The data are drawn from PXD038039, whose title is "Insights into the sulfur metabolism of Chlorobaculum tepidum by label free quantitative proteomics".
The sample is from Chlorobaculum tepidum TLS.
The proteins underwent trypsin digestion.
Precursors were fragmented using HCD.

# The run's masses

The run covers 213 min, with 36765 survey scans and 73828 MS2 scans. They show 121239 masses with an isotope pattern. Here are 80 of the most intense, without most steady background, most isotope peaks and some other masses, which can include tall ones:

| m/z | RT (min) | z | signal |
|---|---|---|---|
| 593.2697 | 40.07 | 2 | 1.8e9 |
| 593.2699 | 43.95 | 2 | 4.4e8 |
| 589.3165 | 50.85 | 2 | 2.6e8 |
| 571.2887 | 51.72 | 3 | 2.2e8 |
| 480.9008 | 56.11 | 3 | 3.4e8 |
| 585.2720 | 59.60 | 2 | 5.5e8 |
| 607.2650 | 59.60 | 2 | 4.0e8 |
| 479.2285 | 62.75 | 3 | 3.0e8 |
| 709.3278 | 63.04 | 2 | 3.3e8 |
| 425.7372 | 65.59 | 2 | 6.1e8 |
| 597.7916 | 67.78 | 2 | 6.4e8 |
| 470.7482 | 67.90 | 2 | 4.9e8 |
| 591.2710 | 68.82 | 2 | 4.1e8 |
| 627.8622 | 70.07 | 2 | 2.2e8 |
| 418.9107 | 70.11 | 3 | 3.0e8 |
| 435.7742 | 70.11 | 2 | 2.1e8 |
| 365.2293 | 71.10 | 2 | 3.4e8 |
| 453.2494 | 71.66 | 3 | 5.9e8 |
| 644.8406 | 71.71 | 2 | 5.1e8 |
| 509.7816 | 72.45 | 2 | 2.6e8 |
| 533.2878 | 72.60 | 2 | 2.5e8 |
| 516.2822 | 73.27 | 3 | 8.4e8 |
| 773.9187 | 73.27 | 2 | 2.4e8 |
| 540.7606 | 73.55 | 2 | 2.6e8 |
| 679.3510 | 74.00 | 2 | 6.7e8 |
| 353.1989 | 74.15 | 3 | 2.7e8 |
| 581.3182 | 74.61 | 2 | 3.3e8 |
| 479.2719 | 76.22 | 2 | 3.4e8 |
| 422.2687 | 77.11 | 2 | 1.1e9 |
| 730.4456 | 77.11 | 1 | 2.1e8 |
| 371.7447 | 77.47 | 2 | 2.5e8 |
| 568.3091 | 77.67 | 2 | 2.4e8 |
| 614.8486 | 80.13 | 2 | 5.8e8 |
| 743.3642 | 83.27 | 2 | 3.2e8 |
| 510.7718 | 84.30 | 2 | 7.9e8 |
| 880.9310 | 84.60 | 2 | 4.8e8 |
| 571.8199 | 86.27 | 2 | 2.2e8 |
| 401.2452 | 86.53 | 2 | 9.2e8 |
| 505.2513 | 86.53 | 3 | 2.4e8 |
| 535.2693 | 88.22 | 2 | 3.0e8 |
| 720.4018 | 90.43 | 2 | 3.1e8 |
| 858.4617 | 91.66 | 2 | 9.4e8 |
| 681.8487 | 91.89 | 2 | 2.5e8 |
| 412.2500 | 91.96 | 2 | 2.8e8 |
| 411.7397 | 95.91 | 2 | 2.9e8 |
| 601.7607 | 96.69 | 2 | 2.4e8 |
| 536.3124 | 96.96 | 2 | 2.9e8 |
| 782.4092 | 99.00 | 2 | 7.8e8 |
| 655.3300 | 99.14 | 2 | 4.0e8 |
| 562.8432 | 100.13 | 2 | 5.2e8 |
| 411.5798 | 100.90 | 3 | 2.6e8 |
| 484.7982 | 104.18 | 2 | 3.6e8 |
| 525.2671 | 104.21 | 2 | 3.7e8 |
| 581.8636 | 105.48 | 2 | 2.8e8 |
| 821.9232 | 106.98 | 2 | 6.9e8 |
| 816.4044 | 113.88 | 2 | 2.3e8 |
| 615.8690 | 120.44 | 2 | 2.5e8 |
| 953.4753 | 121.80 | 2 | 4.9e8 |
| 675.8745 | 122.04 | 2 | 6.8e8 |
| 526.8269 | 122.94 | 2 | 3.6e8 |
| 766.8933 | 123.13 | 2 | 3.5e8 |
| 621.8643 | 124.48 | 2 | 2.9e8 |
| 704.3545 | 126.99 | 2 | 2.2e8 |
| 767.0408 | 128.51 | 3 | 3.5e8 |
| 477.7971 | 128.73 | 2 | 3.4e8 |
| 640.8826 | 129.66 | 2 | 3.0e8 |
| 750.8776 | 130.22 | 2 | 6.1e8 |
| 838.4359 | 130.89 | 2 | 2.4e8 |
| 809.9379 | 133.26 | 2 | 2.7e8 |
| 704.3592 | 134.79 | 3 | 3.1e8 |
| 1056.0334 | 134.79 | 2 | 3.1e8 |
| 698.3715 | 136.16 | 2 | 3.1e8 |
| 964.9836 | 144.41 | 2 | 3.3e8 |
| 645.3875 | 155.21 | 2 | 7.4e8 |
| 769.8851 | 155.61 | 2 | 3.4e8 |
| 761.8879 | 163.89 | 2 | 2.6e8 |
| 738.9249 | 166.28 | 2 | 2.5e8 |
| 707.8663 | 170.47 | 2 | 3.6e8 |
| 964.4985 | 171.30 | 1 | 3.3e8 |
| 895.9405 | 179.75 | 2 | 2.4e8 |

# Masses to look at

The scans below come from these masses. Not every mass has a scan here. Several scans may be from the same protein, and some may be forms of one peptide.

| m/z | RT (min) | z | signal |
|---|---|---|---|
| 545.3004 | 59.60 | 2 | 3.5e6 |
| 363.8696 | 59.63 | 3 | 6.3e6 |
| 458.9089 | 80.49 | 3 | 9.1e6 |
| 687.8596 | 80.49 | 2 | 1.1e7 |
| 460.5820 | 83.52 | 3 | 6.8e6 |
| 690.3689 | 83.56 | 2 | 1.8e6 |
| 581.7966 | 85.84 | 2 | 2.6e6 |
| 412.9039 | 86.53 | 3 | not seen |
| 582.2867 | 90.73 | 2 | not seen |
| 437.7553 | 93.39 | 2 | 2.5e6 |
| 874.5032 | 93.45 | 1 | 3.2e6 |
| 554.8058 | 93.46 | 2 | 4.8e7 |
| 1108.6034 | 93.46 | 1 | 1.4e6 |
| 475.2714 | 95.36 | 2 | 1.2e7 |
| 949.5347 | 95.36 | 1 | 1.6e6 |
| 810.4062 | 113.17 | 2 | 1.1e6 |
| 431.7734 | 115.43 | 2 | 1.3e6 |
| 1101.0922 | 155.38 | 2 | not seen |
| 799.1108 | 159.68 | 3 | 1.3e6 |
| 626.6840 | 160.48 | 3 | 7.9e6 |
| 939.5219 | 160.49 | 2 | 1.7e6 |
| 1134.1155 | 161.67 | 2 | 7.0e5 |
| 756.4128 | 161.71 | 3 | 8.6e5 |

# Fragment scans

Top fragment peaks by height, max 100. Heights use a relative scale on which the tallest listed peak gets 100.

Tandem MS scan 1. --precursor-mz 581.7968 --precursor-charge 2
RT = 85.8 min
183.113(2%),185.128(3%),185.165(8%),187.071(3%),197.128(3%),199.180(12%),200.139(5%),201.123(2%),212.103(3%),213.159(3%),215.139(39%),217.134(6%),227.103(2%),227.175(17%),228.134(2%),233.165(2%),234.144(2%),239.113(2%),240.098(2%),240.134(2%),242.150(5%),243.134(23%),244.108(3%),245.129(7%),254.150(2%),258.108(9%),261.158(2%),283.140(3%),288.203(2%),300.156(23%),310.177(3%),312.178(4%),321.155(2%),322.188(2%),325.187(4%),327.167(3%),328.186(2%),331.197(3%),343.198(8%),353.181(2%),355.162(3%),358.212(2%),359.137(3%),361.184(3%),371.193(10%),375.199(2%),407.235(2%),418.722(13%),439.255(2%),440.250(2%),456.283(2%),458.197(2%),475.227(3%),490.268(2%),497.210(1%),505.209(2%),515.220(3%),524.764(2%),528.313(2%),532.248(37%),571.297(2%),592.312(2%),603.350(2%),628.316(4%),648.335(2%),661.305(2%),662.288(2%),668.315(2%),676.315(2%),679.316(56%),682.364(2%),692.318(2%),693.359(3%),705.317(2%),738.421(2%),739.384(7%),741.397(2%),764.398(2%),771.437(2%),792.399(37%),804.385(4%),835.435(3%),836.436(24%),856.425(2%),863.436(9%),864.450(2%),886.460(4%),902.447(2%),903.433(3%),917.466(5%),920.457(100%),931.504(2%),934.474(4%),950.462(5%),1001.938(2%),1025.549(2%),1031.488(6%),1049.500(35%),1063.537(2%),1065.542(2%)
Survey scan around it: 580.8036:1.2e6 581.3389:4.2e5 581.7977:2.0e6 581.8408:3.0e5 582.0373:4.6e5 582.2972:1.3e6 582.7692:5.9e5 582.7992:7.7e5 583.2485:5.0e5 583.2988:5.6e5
Fragment assignments:
361.18 y_3
475.23 y_4
532.25 y_5
679.32 y_6
792.40 y_7
863.44 y_8
920.46 y_9
1049.50 y_10
243.13 b_2
300.16 b_3
371.19 b_4
458.20 y_4-NH3
515.22 y_5-NH3
661.31 y_6-H2O
662.29 y_6-NH3
902.45 y_9-H2O
903.43 y_9-NH3
1031.49 y_10-H2O
353.18 b_4-H2O
215.14 a_2
343.20 a_4
185.13 int(AL)
187.07 int(EG)
233.17 int(LF-CO)
240.10 int(EGA-H2O)
242.15 int(GAL)
258.11 int(EGA)
261.16 int(LF)
Best hit: IEGALFGNGER (0.99)

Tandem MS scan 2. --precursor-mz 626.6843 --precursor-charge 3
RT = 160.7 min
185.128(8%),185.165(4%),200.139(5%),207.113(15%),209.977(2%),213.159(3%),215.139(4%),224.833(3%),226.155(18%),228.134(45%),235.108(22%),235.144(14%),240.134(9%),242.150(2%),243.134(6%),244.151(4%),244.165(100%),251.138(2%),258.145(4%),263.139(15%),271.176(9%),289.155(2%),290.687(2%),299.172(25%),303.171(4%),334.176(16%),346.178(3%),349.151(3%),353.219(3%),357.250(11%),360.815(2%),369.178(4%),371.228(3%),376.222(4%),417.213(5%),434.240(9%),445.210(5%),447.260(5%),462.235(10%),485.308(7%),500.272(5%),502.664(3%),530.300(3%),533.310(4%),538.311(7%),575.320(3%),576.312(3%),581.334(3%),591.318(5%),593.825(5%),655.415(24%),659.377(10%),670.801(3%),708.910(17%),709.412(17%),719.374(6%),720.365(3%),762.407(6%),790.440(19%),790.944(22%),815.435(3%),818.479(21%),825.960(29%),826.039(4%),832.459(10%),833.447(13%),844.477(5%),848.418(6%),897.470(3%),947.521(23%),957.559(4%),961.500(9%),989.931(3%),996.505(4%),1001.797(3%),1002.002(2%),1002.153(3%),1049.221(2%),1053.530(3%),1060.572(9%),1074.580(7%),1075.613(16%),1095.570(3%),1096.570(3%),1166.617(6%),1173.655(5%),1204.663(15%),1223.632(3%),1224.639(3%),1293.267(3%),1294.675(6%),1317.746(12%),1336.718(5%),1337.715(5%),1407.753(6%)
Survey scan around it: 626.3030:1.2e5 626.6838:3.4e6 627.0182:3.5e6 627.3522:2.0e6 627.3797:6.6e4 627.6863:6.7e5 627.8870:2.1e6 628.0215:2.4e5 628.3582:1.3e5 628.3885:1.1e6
Fragment assignments:
244.17 y_2
357.25 y_3
485.31 y_4
655.42 y_6
818.48 y_7
947.52 y_8
1075.61 y_9
538.31 y_9++
1204.66 y_10
1317.75 y_11
659.38 y_11++
708.91 y_12++
790.44 y_13++
825.96 y_14++
228.13 b_3
299.17 b_4
462.24 b_5
1060.57 b_10
1223.63 b_11
226.16 y_2-H2O
593.83 y_10-H2O++
200.14 a_3
271.18 a_4
434.24 a_5
185.13 int(IA)
185.17 int(VL-CO)
207.11 int(AY-CO)
213.16 int(VL)
215.14 int(LE-CO)
235.11 int(AY)
235.14 int(YV-CO)
240.13 int(EK-H2O)
242.15 int(IQ)
243.13 int(LE)
258.15 int(EK)
263.14 int(YV)
334.18 int(AYV)
353.22 int(LEK-H2O)
371.23 int(LEK)
376.22 int(YVL)
447.26 int(IAYV)
500.27 int(LEKE)
709.41 y_12++ 13C
790.94 y_13++ 13C
1224.64 b_11 13C
Best hit: GGIAYVLEKEYGIQIPK (0.99)

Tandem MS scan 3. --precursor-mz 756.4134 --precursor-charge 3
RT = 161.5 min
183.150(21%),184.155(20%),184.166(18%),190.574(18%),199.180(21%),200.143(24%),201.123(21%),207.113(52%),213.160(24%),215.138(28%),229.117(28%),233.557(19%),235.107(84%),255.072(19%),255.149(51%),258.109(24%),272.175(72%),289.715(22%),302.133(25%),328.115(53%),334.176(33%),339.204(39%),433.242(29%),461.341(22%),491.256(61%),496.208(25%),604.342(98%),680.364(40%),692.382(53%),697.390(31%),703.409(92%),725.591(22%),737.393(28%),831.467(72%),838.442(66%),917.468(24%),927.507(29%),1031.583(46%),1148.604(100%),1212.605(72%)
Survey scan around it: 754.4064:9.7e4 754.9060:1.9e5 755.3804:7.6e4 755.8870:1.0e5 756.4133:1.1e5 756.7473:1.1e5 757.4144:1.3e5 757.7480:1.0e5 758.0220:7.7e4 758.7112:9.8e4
Fragment assignments:
491.26 y_4
604.34 y_5
703.41 y_6
831.47 y_7
1031.58 y_9
697.39 b_6
680.36 b_6-NH3
199.18 a_2
302.13 int(DVS)
328.12 int(PDD)
Best hit: LIENNLIPDDVSIQVLTQSR (0.90)

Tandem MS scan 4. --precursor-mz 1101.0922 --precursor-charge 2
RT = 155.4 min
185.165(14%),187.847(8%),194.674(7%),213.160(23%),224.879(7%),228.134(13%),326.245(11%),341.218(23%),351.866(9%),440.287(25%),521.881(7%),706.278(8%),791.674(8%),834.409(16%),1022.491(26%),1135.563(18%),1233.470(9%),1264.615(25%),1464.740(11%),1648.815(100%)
Fragment assignments:
834.41 y_7
1022.49 y_9
1135.56 y_10
1264.62 y_11
1464.74 y_13
1648.82 y_15
213.16 b_2
326.25 b_3
440.29 b_4
185.17 a_2
228.13 int(LN)
341.22 int(ILN)
Best hit: VILNLPSTVELSTPNVYADR (0.90)

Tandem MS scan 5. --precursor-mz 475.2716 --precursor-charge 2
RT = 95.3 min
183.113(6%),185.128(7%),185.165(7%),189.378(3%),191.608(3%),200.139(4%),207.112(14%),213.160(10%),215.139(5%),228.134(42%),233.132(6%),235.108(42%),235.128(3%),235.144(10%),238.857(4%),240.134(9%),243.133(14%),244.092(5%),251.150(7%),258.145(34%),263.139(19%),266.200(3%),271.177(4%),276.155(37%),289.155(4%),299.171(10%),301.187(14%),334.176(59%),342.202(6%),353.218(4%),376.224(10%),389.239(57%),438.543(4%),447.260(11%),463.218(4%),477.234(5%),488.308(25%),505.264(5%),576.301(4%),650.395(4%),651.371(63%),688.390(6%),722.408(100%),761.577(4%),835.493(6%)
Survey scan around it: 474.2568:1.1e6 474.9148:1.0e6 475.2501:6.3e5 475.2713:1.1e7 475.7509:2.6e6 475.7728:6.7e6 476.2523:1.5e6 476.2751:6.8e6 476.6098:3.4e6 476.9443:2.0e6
Relative to scan 2, the neutral mass is about 928.50 Da lighter. The peaks in common include that scan's b_3 and b_4. Shifted by that mass: that scan's y_10 to 276.16 (y_2 here), y_11 to 389.24 (y_3 here).
Fragment assignments:
276.16 y_2
389.24 y_3
488.31 y_4
651.37 y_5
722.41 y_6
835.49 y_7
228.13 b_3
299.17 b_4
258.15 y_2-H2O
200.14 a_3
271.18 a_4
185.13 int(IA)
185.17 int(VL-CO)
207.11 int(AY-CO)
213.16 int(VL)
215.14 int(LE-CO)
235.11 int(AY)
235.14 int(YV-CO)
243.13 int(LE)
263.14 int(YV)
334.18 int(AYV)
342.20 int(VLE)
376.22 int(YVL)
447.26 int(IAYV)
505.26 int(YVLE)
Best hit: GGIAYVLEK (0.99)

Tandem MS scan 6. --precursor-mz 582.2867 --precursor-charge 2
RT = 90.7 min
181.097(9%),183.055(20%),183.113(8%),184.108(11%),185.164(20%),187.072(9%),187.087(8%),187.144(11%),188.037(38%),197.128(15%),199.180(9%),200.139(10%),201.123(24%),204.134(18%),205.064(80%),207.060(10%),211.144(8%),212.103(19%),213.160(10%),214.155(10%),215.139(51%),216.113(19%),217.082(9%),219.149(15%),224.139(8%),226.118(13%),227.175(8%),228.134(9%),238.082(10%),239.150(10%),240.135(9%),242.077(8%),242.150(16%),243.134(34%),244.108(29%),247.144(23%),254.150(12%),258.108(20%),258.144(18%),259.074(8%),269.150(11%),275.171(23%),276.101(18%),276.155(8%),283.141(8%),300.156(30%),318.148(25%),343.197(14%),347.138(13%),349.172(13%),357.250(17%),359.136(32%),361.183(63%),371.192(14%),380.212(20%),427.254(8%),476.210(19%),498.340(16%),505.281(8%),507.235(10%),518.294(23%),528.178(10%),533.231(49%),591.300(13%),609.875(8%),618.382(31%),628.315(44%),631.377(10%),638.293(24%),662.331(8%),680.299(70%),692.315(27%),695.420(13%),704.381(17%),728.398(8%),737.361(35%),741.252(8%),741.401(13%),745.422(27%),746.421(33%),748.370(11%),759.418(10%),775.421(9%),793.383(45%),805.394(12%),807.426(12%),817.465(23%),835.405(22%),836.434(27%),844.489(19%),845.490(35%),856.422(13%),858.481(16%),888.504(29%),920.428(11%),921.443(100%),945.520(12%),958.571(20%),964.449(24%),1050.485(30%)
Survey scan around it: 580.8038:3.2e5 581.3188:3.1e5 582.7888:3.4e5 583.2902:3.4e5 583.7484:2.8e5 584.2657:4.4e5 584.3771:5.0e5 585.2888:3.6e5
Against scan 1, the neutral mass is about 0.98 Da heavier. The peaks in common include scan 1's b_2, b_3, b_4 and y_3. Shifted by that mass: that scan's y_4 to 476.21, y_5 to 533.23, y_6 to 680.30, y_7 to 793.38, y_9 to 921.44.
Fragment assignments:
361.18 y_3
476.21 y_4
533.23 y_5
680.30 y_6
793.38 y_7
921.44 y_9
1050.49 y_10
243.13 b_2
300.16 b_3
371.19 b_4
215.14 a_2
343.20 a_4
242.15 int(GAL)
258.11 int(EGA)
Best hit: IEGALFGN(+0.98)GER (0.99)

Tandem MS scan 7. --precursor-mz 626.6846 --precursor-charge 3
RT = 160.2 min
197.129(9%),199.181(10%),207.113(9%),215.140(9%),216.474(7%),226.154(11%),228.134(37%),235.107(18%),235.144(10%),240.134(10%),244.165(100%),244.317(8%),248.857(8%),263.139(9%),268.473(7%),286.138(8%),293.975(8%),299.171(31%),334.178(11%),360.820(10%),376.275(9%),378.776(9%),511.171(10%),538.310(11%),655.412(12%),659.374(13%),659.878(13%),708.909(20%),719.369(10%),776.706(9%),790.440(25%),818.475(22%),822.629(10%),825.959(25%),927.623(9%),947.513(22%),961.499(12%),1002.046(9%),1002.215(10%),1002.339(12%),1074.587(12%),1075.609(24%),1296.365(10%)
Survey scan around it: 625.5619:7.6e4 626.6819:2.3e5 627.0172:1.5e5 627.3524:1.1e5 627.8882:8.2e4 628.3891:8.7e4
The same precursor as scan 2. Shared peaks include that scan's y_7, y_8, y_9, y_9++, y_11++, y_12++, y_13++ and y_14++.
Fragment assignments:
244.17 y_2
655.41 y_6
818.48 y_7
947.51 y_8
1075.61 y_9
538.31 y_9++
659.37 y_11++
708.91 y_12++
790.44 y_13++
825.96 y_14++
228.13 b_3
299.17 b_4
226.15 y_2-H2O
207.11 int(AY-CO)
235.11 int(AY)
235.14 int(YV-CO)
263.14 int(YV)
334.18 int(AYV)
659.88 y_11++ 13C
Best hit: GGIAYVLEKEYGIQIPK (0.99)

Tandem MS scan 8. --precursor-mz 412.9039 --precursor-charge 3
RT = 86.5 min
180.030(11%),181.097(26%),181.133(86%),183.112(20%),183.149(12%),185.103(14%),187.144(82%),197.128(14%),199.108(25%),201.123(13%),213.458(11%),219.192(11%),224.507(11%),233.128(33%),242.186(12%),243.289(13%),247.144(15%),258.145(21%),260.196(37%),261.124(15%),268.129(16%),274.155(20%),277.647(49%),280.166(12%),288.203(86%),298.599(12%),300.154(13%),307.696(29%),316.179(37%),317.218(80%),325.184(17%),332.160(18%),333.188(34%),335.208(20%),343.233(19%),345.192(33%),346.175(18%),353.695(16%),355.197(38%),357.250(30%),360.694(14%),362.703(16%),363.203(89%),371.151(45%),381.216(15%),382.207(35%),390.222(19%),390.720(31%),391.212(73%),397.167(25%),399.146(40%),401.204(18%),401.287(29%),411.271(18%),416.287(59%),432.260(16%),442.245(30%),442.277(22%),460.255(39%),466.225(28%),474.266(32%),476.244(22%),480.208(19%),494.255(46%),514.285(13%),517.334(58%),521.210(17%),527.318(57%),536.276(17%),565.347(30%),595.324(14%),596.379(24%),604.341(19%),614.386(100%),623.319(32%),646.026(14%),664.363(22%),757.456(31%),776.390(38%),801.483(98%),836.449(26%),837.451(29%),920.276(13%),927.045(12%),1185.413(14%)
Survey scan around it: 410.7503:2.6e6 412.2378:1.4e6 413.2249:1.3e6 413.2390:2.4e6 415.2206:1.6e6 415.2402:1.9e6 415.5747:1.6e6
Fragment assignments:
260.20 y_2
317.22 y_3
416.29 y_4
517.33 y_5
614.39 y_6
307.70 y_6++
363.20 b_3
460.26 b_4
623.32 b_5
360.69 b_6++
242.19 y_2-H2O
596.38 y_6-H2O
274.16 b_2-H2O
345.19 b_3-H2O
346.18 b_3-NH3
442.25 b_4-H2O
335.21 a_3
432.26 a_4
595.32 a_5
258.15 int(TVG)
332.16 int(YAP)
355.20 int(PTVG)
Best hit: KYAPYPTVGLK (0.99)

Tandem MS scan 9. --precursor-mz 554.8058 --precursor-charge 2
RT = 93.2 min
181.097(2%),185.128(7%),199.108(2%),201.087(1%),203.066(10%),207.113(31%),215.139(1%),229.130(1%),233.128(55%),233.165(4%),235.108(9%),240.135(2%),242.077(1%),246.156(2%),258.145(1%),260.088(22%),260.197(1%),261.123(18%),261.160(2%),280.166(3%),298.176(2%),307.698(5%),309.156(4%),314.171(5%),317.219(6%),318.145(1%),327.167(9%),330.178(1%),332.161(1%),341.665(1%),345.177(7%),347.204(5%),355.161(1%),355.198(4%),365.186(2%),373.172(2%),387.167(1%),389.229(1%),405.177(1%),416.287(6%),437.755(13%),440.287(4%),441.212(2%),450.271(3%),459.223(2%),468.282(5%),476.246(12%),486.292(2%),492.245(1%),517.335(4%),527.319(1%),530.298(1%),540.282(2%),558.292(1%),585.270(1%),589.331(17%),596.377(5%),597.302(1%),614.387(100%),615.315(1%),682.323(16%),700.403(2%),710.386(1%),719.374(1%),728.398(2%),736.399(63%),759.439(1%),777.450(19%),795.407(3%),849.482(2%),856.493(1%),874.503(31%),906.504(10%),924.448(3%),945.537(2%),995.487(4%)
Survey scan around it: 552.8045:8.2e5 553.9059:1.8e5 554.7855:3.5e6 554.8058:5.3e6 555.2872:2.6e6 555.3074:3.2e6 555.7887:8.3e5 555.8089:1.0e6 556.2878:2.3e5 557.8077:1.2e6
Relative to scan 8, the neutral mass is about 128.09 Da lighter. The peaks in common include scan 8's y_2, y_3, y_4, y_5, y_6 and y_6++. Moved by the same mass: scan 8's b_3 to 235.11 (b_2 here), b_4 to 332.16 (b_3 here).
Fragment assignments:
260.20 y_2
317.22 y_3
416.29 y_4
517.34 y_5
614.39 y_6
307.70 y_6++
777.45 y_7
389.23 y_7++
874.50 y_8
437.76 y_8++
945.54 y_9
235.11 b_2
332.16 b_3
596.38 y_6-H2O
759.44 y_7-H2O
856.49 y_8-H2O
207.11 a_2
181.10 int(PT-H2O)
199.11 int(PT)
233.13 int(PY-CO)
240.14 int(TVG-H2O)
258.15 int(TVG)
261.12 int(PY)
280.17 int(PTV-H2O)
298.18 int(PTV)
355.20 int(PTVG)
459.22 int(PYPT)
468.28 int(PTVGL)
558.29 int(PYPTV)
615.32 int(PYPTVG)
Best hit: YAPYPTVGLK (0.99)
Probably co-isolated: IAELPGYSMK, 2+, precursor 554.79. Ions: b_2 185.13, b_3 314.17, y_3 365.19, y_5 585.27, y_6 682.32, y_7 795.41, y_8 924.45, y_9 995.49

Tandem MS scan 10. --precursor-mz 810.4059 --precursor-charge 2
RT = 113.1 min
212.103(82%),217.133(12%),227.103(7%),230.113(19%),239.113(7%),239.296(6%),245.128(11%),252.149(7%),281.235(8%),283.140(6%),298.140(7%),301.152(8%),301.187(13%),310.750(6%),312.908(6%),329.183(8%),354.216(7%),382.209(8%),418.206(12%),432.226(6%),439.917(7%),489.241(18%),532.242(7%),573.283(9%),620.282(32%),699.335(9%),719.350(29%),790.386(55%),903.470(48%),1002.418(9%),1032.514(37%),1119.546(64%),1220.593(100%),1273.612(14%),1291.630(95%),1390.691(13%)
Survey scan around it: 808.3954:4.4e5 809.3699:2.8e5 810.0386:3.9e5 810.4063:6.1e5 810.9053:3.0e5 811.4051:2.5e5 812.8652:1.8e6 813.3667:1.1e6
Fragment assignments:
418.21 y_4
489.24 y_5
620.28 y_6
719.35 y_7
790.39 y_8
903.47 y_9
1032.51 y_10
1119.55 y_11
1220.59 y_12
1291.63 y_13
1390.69 y_14
230.11 b_3
329.18 b_4
1273.61 y_13-H2O
212.10 b_3-H2O
382.21 b_5-H2O
699.34 b_8-H2O
301.19 a_4
Best hit: GTAVATSELAVMAGADR (0.99)

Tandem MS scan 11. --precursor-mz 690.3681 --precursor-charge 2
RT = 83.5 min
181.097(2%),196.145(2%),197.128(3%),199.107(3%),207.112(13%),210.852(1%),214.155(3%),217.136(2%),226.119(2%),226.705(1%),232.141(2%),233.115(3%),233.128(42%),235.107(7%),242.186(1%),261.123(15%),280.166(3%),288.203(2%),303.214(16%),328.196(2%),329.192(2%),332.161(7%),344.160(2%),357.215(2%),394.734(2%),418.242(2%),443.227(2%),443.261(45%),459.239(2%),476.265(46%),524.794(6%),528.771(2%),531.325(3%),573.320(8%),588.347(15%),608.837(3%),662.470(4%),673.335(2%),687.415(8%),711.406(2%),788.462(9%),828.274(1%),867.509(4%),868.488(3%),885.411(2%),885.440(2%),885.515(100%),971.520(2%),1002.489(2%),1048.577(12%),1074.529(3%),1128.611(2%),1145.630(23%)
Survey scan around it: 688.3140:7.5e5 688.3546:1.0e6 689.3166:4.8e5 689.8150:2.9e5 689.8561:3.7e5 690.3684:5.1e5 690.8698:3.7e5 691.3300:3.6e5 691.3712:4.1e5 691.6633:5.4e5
Against scan 9, the neutral mass is about 271.12 Da heavier. The peaks in common include that scan's b_2 and b_3. Shifted by that mass: that scan's y_2 to 531.33 (y_4 here), y_3 to 588.35 (y_5 here), y_4 to 687.42 (y_6 here), y_5 to 788.46 (y_7 here), y_6 to 885.52 (y_8 here).
Fragment assignments:
418.24 y_3
531.33 y_4
588.35 y_5
687.42 y_6
788.46 y_7
394.73 y_7++
885.52 y_8
443.26 y_8++
1048.58 y_9
524.79 y_9++
1145.63 y_10
573.32 y_10++
608.84 y_11++
235.11 b_2
332.16 b_3
867.51 y_8-H2O
868.49 y_8-NH3
1128.61 y_10-NH3
207.11 a_2
181.10 int(PT-H2O)
199.11 int(PT)
233.13 int(PY-CO)
242.19 int(LK)
261.12 int(PY)
357.22 int(LKD)
Best hit: YAPYPTVGLKDR (0.98)

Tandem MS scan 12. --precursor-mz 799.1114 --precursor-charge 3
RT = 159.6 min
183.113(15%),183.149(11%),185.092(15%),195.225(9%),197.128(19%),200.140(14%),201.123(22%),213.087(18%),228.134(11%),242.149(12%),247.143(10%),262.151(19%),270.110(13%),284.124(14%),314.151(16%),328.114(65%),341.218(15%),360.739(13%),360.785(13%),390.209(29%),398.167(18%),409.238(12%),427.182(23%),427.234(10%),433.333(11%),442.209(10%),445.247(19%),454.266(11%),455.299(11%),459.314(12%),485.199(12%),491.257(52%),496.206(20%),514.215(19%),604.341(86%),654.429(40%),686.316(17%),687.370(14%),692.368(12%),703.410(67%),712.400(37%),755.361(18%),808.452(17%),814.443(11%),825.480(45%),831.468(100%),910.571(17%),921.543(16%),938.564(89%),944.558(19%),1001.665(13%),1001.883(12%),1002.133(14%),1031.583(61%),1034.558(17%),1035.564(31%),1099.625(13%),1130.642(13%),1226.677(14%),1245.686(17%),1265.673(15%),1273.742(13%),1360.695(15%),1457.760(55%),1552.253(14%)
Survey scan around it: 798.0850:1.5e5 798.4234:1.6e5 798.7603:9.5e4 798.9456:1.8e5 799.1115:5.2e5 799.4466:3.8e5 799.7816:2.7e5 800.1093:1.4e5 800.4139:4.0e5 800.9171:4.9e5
Compared with scan 3, this peptide measures about 128.09 Da heavier. Shared peaks include scan 3's y_4, y_5, y_6, y_7 and y_9. Shifted by that mass: that scan's b_6 to 825.48 (b_7 here).
Fragment assignments:
262.15 y_2
390.21 y_3
491.26 y_4
604.34 y_5
703.41 y_6
831.47 y_7
944.56 y_8
1031.58 y_9
1245.69 y_11
1360.70 y_12
1457.76 y_13
712.40 b_6
825.48 b_7
938.56 b_8
1265.67 b_11
814.44 y_7-NH3
808.45 b_7-NH3
921.54 b_8-NH3
910.57 a_8
183.11 int(SI-H2O)
185.09 int(PD-CO)
200.14 int(NL-CO)
201.12 int(SI)
213.09 int(PD)
228.13 int(NL)
242.15 int(IQ)
328.11 int(PDD)
341.22 int(NLI)
427.18 int(PDDV)
514.22 int(PDDVS)
Best hit: KLIENNLIPDDVSIQVLTQSR (0.99)

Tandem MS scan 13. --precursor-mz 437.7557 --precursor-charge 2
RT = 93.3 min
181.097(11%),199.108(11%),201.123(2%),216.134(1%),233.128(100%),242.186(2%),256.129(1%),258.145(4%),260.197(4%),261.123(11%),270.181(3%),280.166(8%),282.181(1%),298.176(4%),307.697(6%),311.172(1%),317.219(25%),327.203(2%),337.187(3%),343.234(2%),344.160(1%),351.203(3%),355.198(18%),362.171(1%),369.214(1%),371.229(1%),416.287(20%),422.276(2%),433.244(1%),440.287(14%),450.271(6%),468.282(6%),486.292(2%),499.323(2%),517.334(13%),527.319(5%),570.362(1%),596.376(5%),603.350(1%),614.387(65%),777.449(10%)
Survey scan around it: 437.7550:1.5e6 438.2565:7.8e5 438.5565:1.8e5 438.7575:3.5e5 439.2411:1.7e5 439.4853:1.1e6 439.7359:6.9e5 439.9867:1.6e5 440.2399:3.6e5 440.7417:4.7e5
Relative to scan 9, this peptide measures about 234.10 Da lighter. Shared peaks include that scan's y_2, y_3, y_4, y_5, y_6, y_6++ and y_7.
Fragment assignments:
260.20 y_2
317.22 y_3
416.29 y_4
517.33 y_5
614.39 y_6
307.70 y_6++
777.45 y_7
261.12 b_2
242.19 y_2-H2O
499.32 y_5-H2O
596.38 y_6-H2O
233.13 a_2
181.10 int(PT-H2O)
199.11 int(PT)
201.12 int(TV)
258.15 int(TVG)
270.18 int(VGL)
280.17 int(PTV-H2O)
298.18 int(PTV)
344.16 int(YPT-H2O)
355.20 int(PTVG)
362.17 int(YPT)
371.23 int(TVGL)
468.28 int(PTVGL)
Best hit: PYPTVGLK (0.99)

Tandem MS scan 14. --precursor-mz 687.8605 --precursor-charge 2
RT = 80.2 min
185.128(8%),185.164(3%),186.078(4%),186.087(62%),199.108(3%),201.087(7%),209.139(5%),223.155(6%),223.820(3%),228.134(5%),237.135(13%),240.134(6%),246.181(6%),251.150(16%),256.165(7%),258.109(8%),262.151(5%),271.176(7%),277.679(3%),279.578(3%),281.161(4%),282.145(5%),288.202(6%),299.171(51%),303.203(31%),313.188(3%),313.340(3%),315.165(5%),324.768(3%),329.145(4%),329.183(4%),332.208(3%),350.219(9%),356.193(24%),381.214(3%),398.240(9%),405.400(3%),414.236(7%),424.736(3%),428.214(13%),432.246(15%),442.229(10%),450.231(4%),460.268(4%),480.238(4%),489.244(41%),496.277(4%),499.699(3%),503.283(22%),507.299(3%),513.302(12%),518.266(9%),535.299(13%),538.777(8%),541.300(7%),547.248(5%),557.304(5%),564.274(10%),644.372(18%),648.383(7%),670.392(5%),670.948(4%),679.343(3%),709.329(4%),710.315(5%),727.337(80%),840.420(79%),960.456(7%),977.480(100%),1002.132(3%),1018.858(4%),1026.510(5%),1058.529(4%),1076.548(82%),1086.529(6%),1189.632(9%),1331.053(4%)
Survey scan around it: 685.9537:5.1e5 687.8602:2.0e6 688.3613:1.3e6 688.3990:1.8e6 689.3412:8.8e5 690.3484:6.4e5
Fragment assignments:
262.15 y_2
450.23 y_4
564.27 y_5
727.34 y_6
840.42 y_7
977.48 y_8
489.24 y_8++
1076.55 y_9
538.78 y_9++
1189.63 y_10
186.09 b_2
299.17 b_3
398.24 b_4
535.30 b_5
648.38 b_6
547.25 y_5-NH3
709.33 y_6-H2O
710.32 y_6-NH3
960.46 y_8-NH3
480.24 y_8-H2O++
1058.53 y_9-H2O
281.16 b_3-H2O
282.15 b_3-NH3
381.21 b_4-NH3
271.18 a_3
679.34 p-NH3++
185.13 int(AI)
209.14 int(VH-CO)
223.16 int(HL-CO)
237.14 int(VH)
251.15 int(HL)
350.22 int(IVH)
Best hit: NAIVHLYNSTSR (0.99)

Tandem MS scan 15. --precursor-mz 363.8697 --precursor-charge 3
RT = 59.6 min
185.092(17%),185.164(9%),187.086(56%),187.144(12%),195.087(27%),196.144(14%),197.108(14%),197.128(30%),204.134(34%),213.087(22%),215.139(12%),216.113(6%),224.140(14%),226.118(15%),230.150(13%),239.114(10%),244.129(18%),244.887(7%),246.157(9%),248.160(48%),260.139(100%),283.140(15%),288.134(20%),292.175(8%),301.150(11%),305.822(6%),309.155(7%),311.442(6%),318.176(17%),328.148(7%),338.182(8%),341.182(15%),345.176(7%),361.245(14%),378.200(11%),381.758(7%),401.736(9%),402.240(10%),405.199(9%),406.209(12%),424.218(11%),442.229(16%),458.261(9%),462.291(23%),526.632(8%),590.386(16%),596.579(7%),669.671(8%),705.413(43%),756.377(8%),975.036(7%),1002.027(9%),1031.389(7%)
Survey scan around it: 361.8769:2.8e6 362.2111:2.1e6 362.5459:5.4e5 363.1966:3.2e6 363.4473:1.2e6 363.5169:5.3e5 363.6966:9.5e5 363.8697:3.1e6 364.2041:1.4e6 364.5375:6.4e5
Fragment assignments:
248.16 y_2
361.25 y_3
462.29 y_4
590.39 y_5
705.41 y_6
401.74 y_7++
288.13 b_2
230.15 y_2-H2O
260.14 a_2
341.18 int(PDK)
345.18 int(DKT)
442.23 int(PDKT)
458.26 int(DKTI)
Best hit: TWPDKTITK (0.99)

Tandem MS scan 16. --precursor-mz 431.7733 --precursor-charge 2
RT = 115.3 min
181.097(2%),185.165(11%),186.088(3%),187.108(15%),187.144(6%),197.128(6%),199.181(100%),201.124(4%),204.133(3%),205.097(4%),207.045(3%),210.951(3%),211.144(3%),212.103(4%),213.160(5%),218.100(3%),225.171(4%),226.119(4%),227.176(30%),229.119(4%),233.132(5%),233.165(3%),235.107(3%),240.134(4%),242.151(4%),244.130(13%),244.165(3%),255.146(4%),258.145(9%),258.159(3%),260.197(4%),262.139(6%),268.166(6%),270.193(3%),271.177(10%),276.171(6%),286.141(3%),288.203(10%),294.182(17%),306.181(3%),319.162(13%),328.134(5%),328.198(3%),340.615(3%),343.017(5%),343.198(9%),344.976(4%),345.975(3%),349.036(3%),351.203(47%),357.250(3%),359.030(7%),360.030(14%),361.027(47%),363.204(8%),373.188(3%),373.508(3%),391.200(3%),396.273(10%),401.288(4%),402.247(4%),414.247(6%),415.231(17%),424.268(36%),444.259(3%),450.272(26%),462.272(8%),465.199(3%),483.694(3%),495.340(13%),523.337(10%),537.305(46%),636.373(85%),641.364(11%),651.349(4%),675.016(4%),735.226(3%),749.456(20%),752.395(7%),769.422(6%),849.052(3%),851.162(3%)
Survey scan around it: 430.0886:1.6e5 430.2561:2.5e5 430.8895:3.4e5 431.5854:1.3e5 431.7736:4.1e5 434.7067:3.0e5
Fragment assignments:
294.18 y_2
351.20 y_3
450.27 y_4
537.31 y_5
636.37 y_6
749.46 y_7
227.18 b_2
276.17 y_2-H2O
199.18 a_2
185.17 int(LV-CO)
187.11 int(VS)
205.10 int(GF)
213.16 int(LV)
226.12 int(SVG-H2O)
244.13 int(SVG)
343.20 int(VSVG)
391.20 int(SVGF)
Best hit: LLVSVGFK (0.99)

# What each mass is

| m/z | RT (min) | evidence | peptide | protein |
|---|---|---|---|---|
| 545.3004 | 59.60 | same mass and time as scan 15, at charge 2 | TWPDKTITK | leuA-2 |
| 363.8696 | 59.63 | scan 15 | TWPDKTITK | leuA-2 |
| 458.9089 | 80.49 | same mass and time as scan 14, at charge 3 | NAIVHLYNSTSR | leuA-2 |
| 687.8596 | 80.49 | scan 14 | NAIVHLYNSTSR | leuA-2 |
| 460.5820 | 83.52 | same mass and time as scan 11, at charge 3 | YAPYPTVGLKDR | leuA-2 |
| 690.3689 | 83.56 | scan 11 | YAPYPTVGLKDR | leuA-2 |
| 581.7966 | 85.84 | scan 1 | IEGALFGNGER | leuA-2 |
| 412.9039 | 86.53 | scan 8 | KYAPYPTVGLK | leuA-2 |
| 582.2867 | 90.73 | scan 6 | IEGALFGN(+0.98)GER | leuA-2 |
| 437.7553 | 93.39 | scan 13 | PYPTVGLK | leuA-2 |
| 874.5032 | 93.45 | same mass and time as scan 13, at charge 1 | PYPTVGLK | leuA-2 |
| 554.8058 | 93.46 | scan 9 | YAPYPTVGLK | leuA-2 |
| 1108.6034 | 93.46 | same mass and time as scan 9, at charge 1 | YAPYPTVGLK | leuA-2 |
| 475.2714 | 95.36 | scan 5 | GGIAYVLEK | leuA-2 |
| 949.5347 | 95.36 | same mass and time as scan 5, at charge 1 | GGIAYVLEK | leuA-2 |
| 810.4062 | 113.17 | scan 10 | GTAVATSELAVMAGADR | leuA-2 |
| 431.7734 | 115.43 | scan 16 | LLVSVGFK | leuA-2 |
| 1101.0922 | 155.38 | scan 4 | VILNLPSTVELSTPNVYADR | leuA-2 |
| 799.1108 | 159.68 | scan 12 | KLIENNLIPDDVSIQVLTQSR | leuA-2 |
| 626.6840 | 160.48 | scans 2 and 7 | GGIAYVLEKEYGIQIPK | leuA-2 |
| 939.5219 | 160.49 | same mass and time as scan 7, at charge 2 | GGIAYVLEKEYGIQIPK | leuA-2 |
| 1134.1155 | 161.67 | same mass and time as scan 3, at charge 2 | LIENNLIPDDVSIQVLTQSR | leuA-2 |
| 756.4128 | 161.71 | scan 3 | LIENNLIPDDVSIQVLTQSR | leuA-2 |

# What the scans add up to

- Scans 1, 2, 3, 4, 5, 6, 7, 8, 9, 10, 11, 12, 13, 14, 15 and 16: 14 peptides of 2-isopropylmalate synthase (leuA-2, Q8KAP9). These scans cover residues 8-29, 60-67, 86-106, 122-133, 206-225, 250-277 and 386-402 of its 562 residues.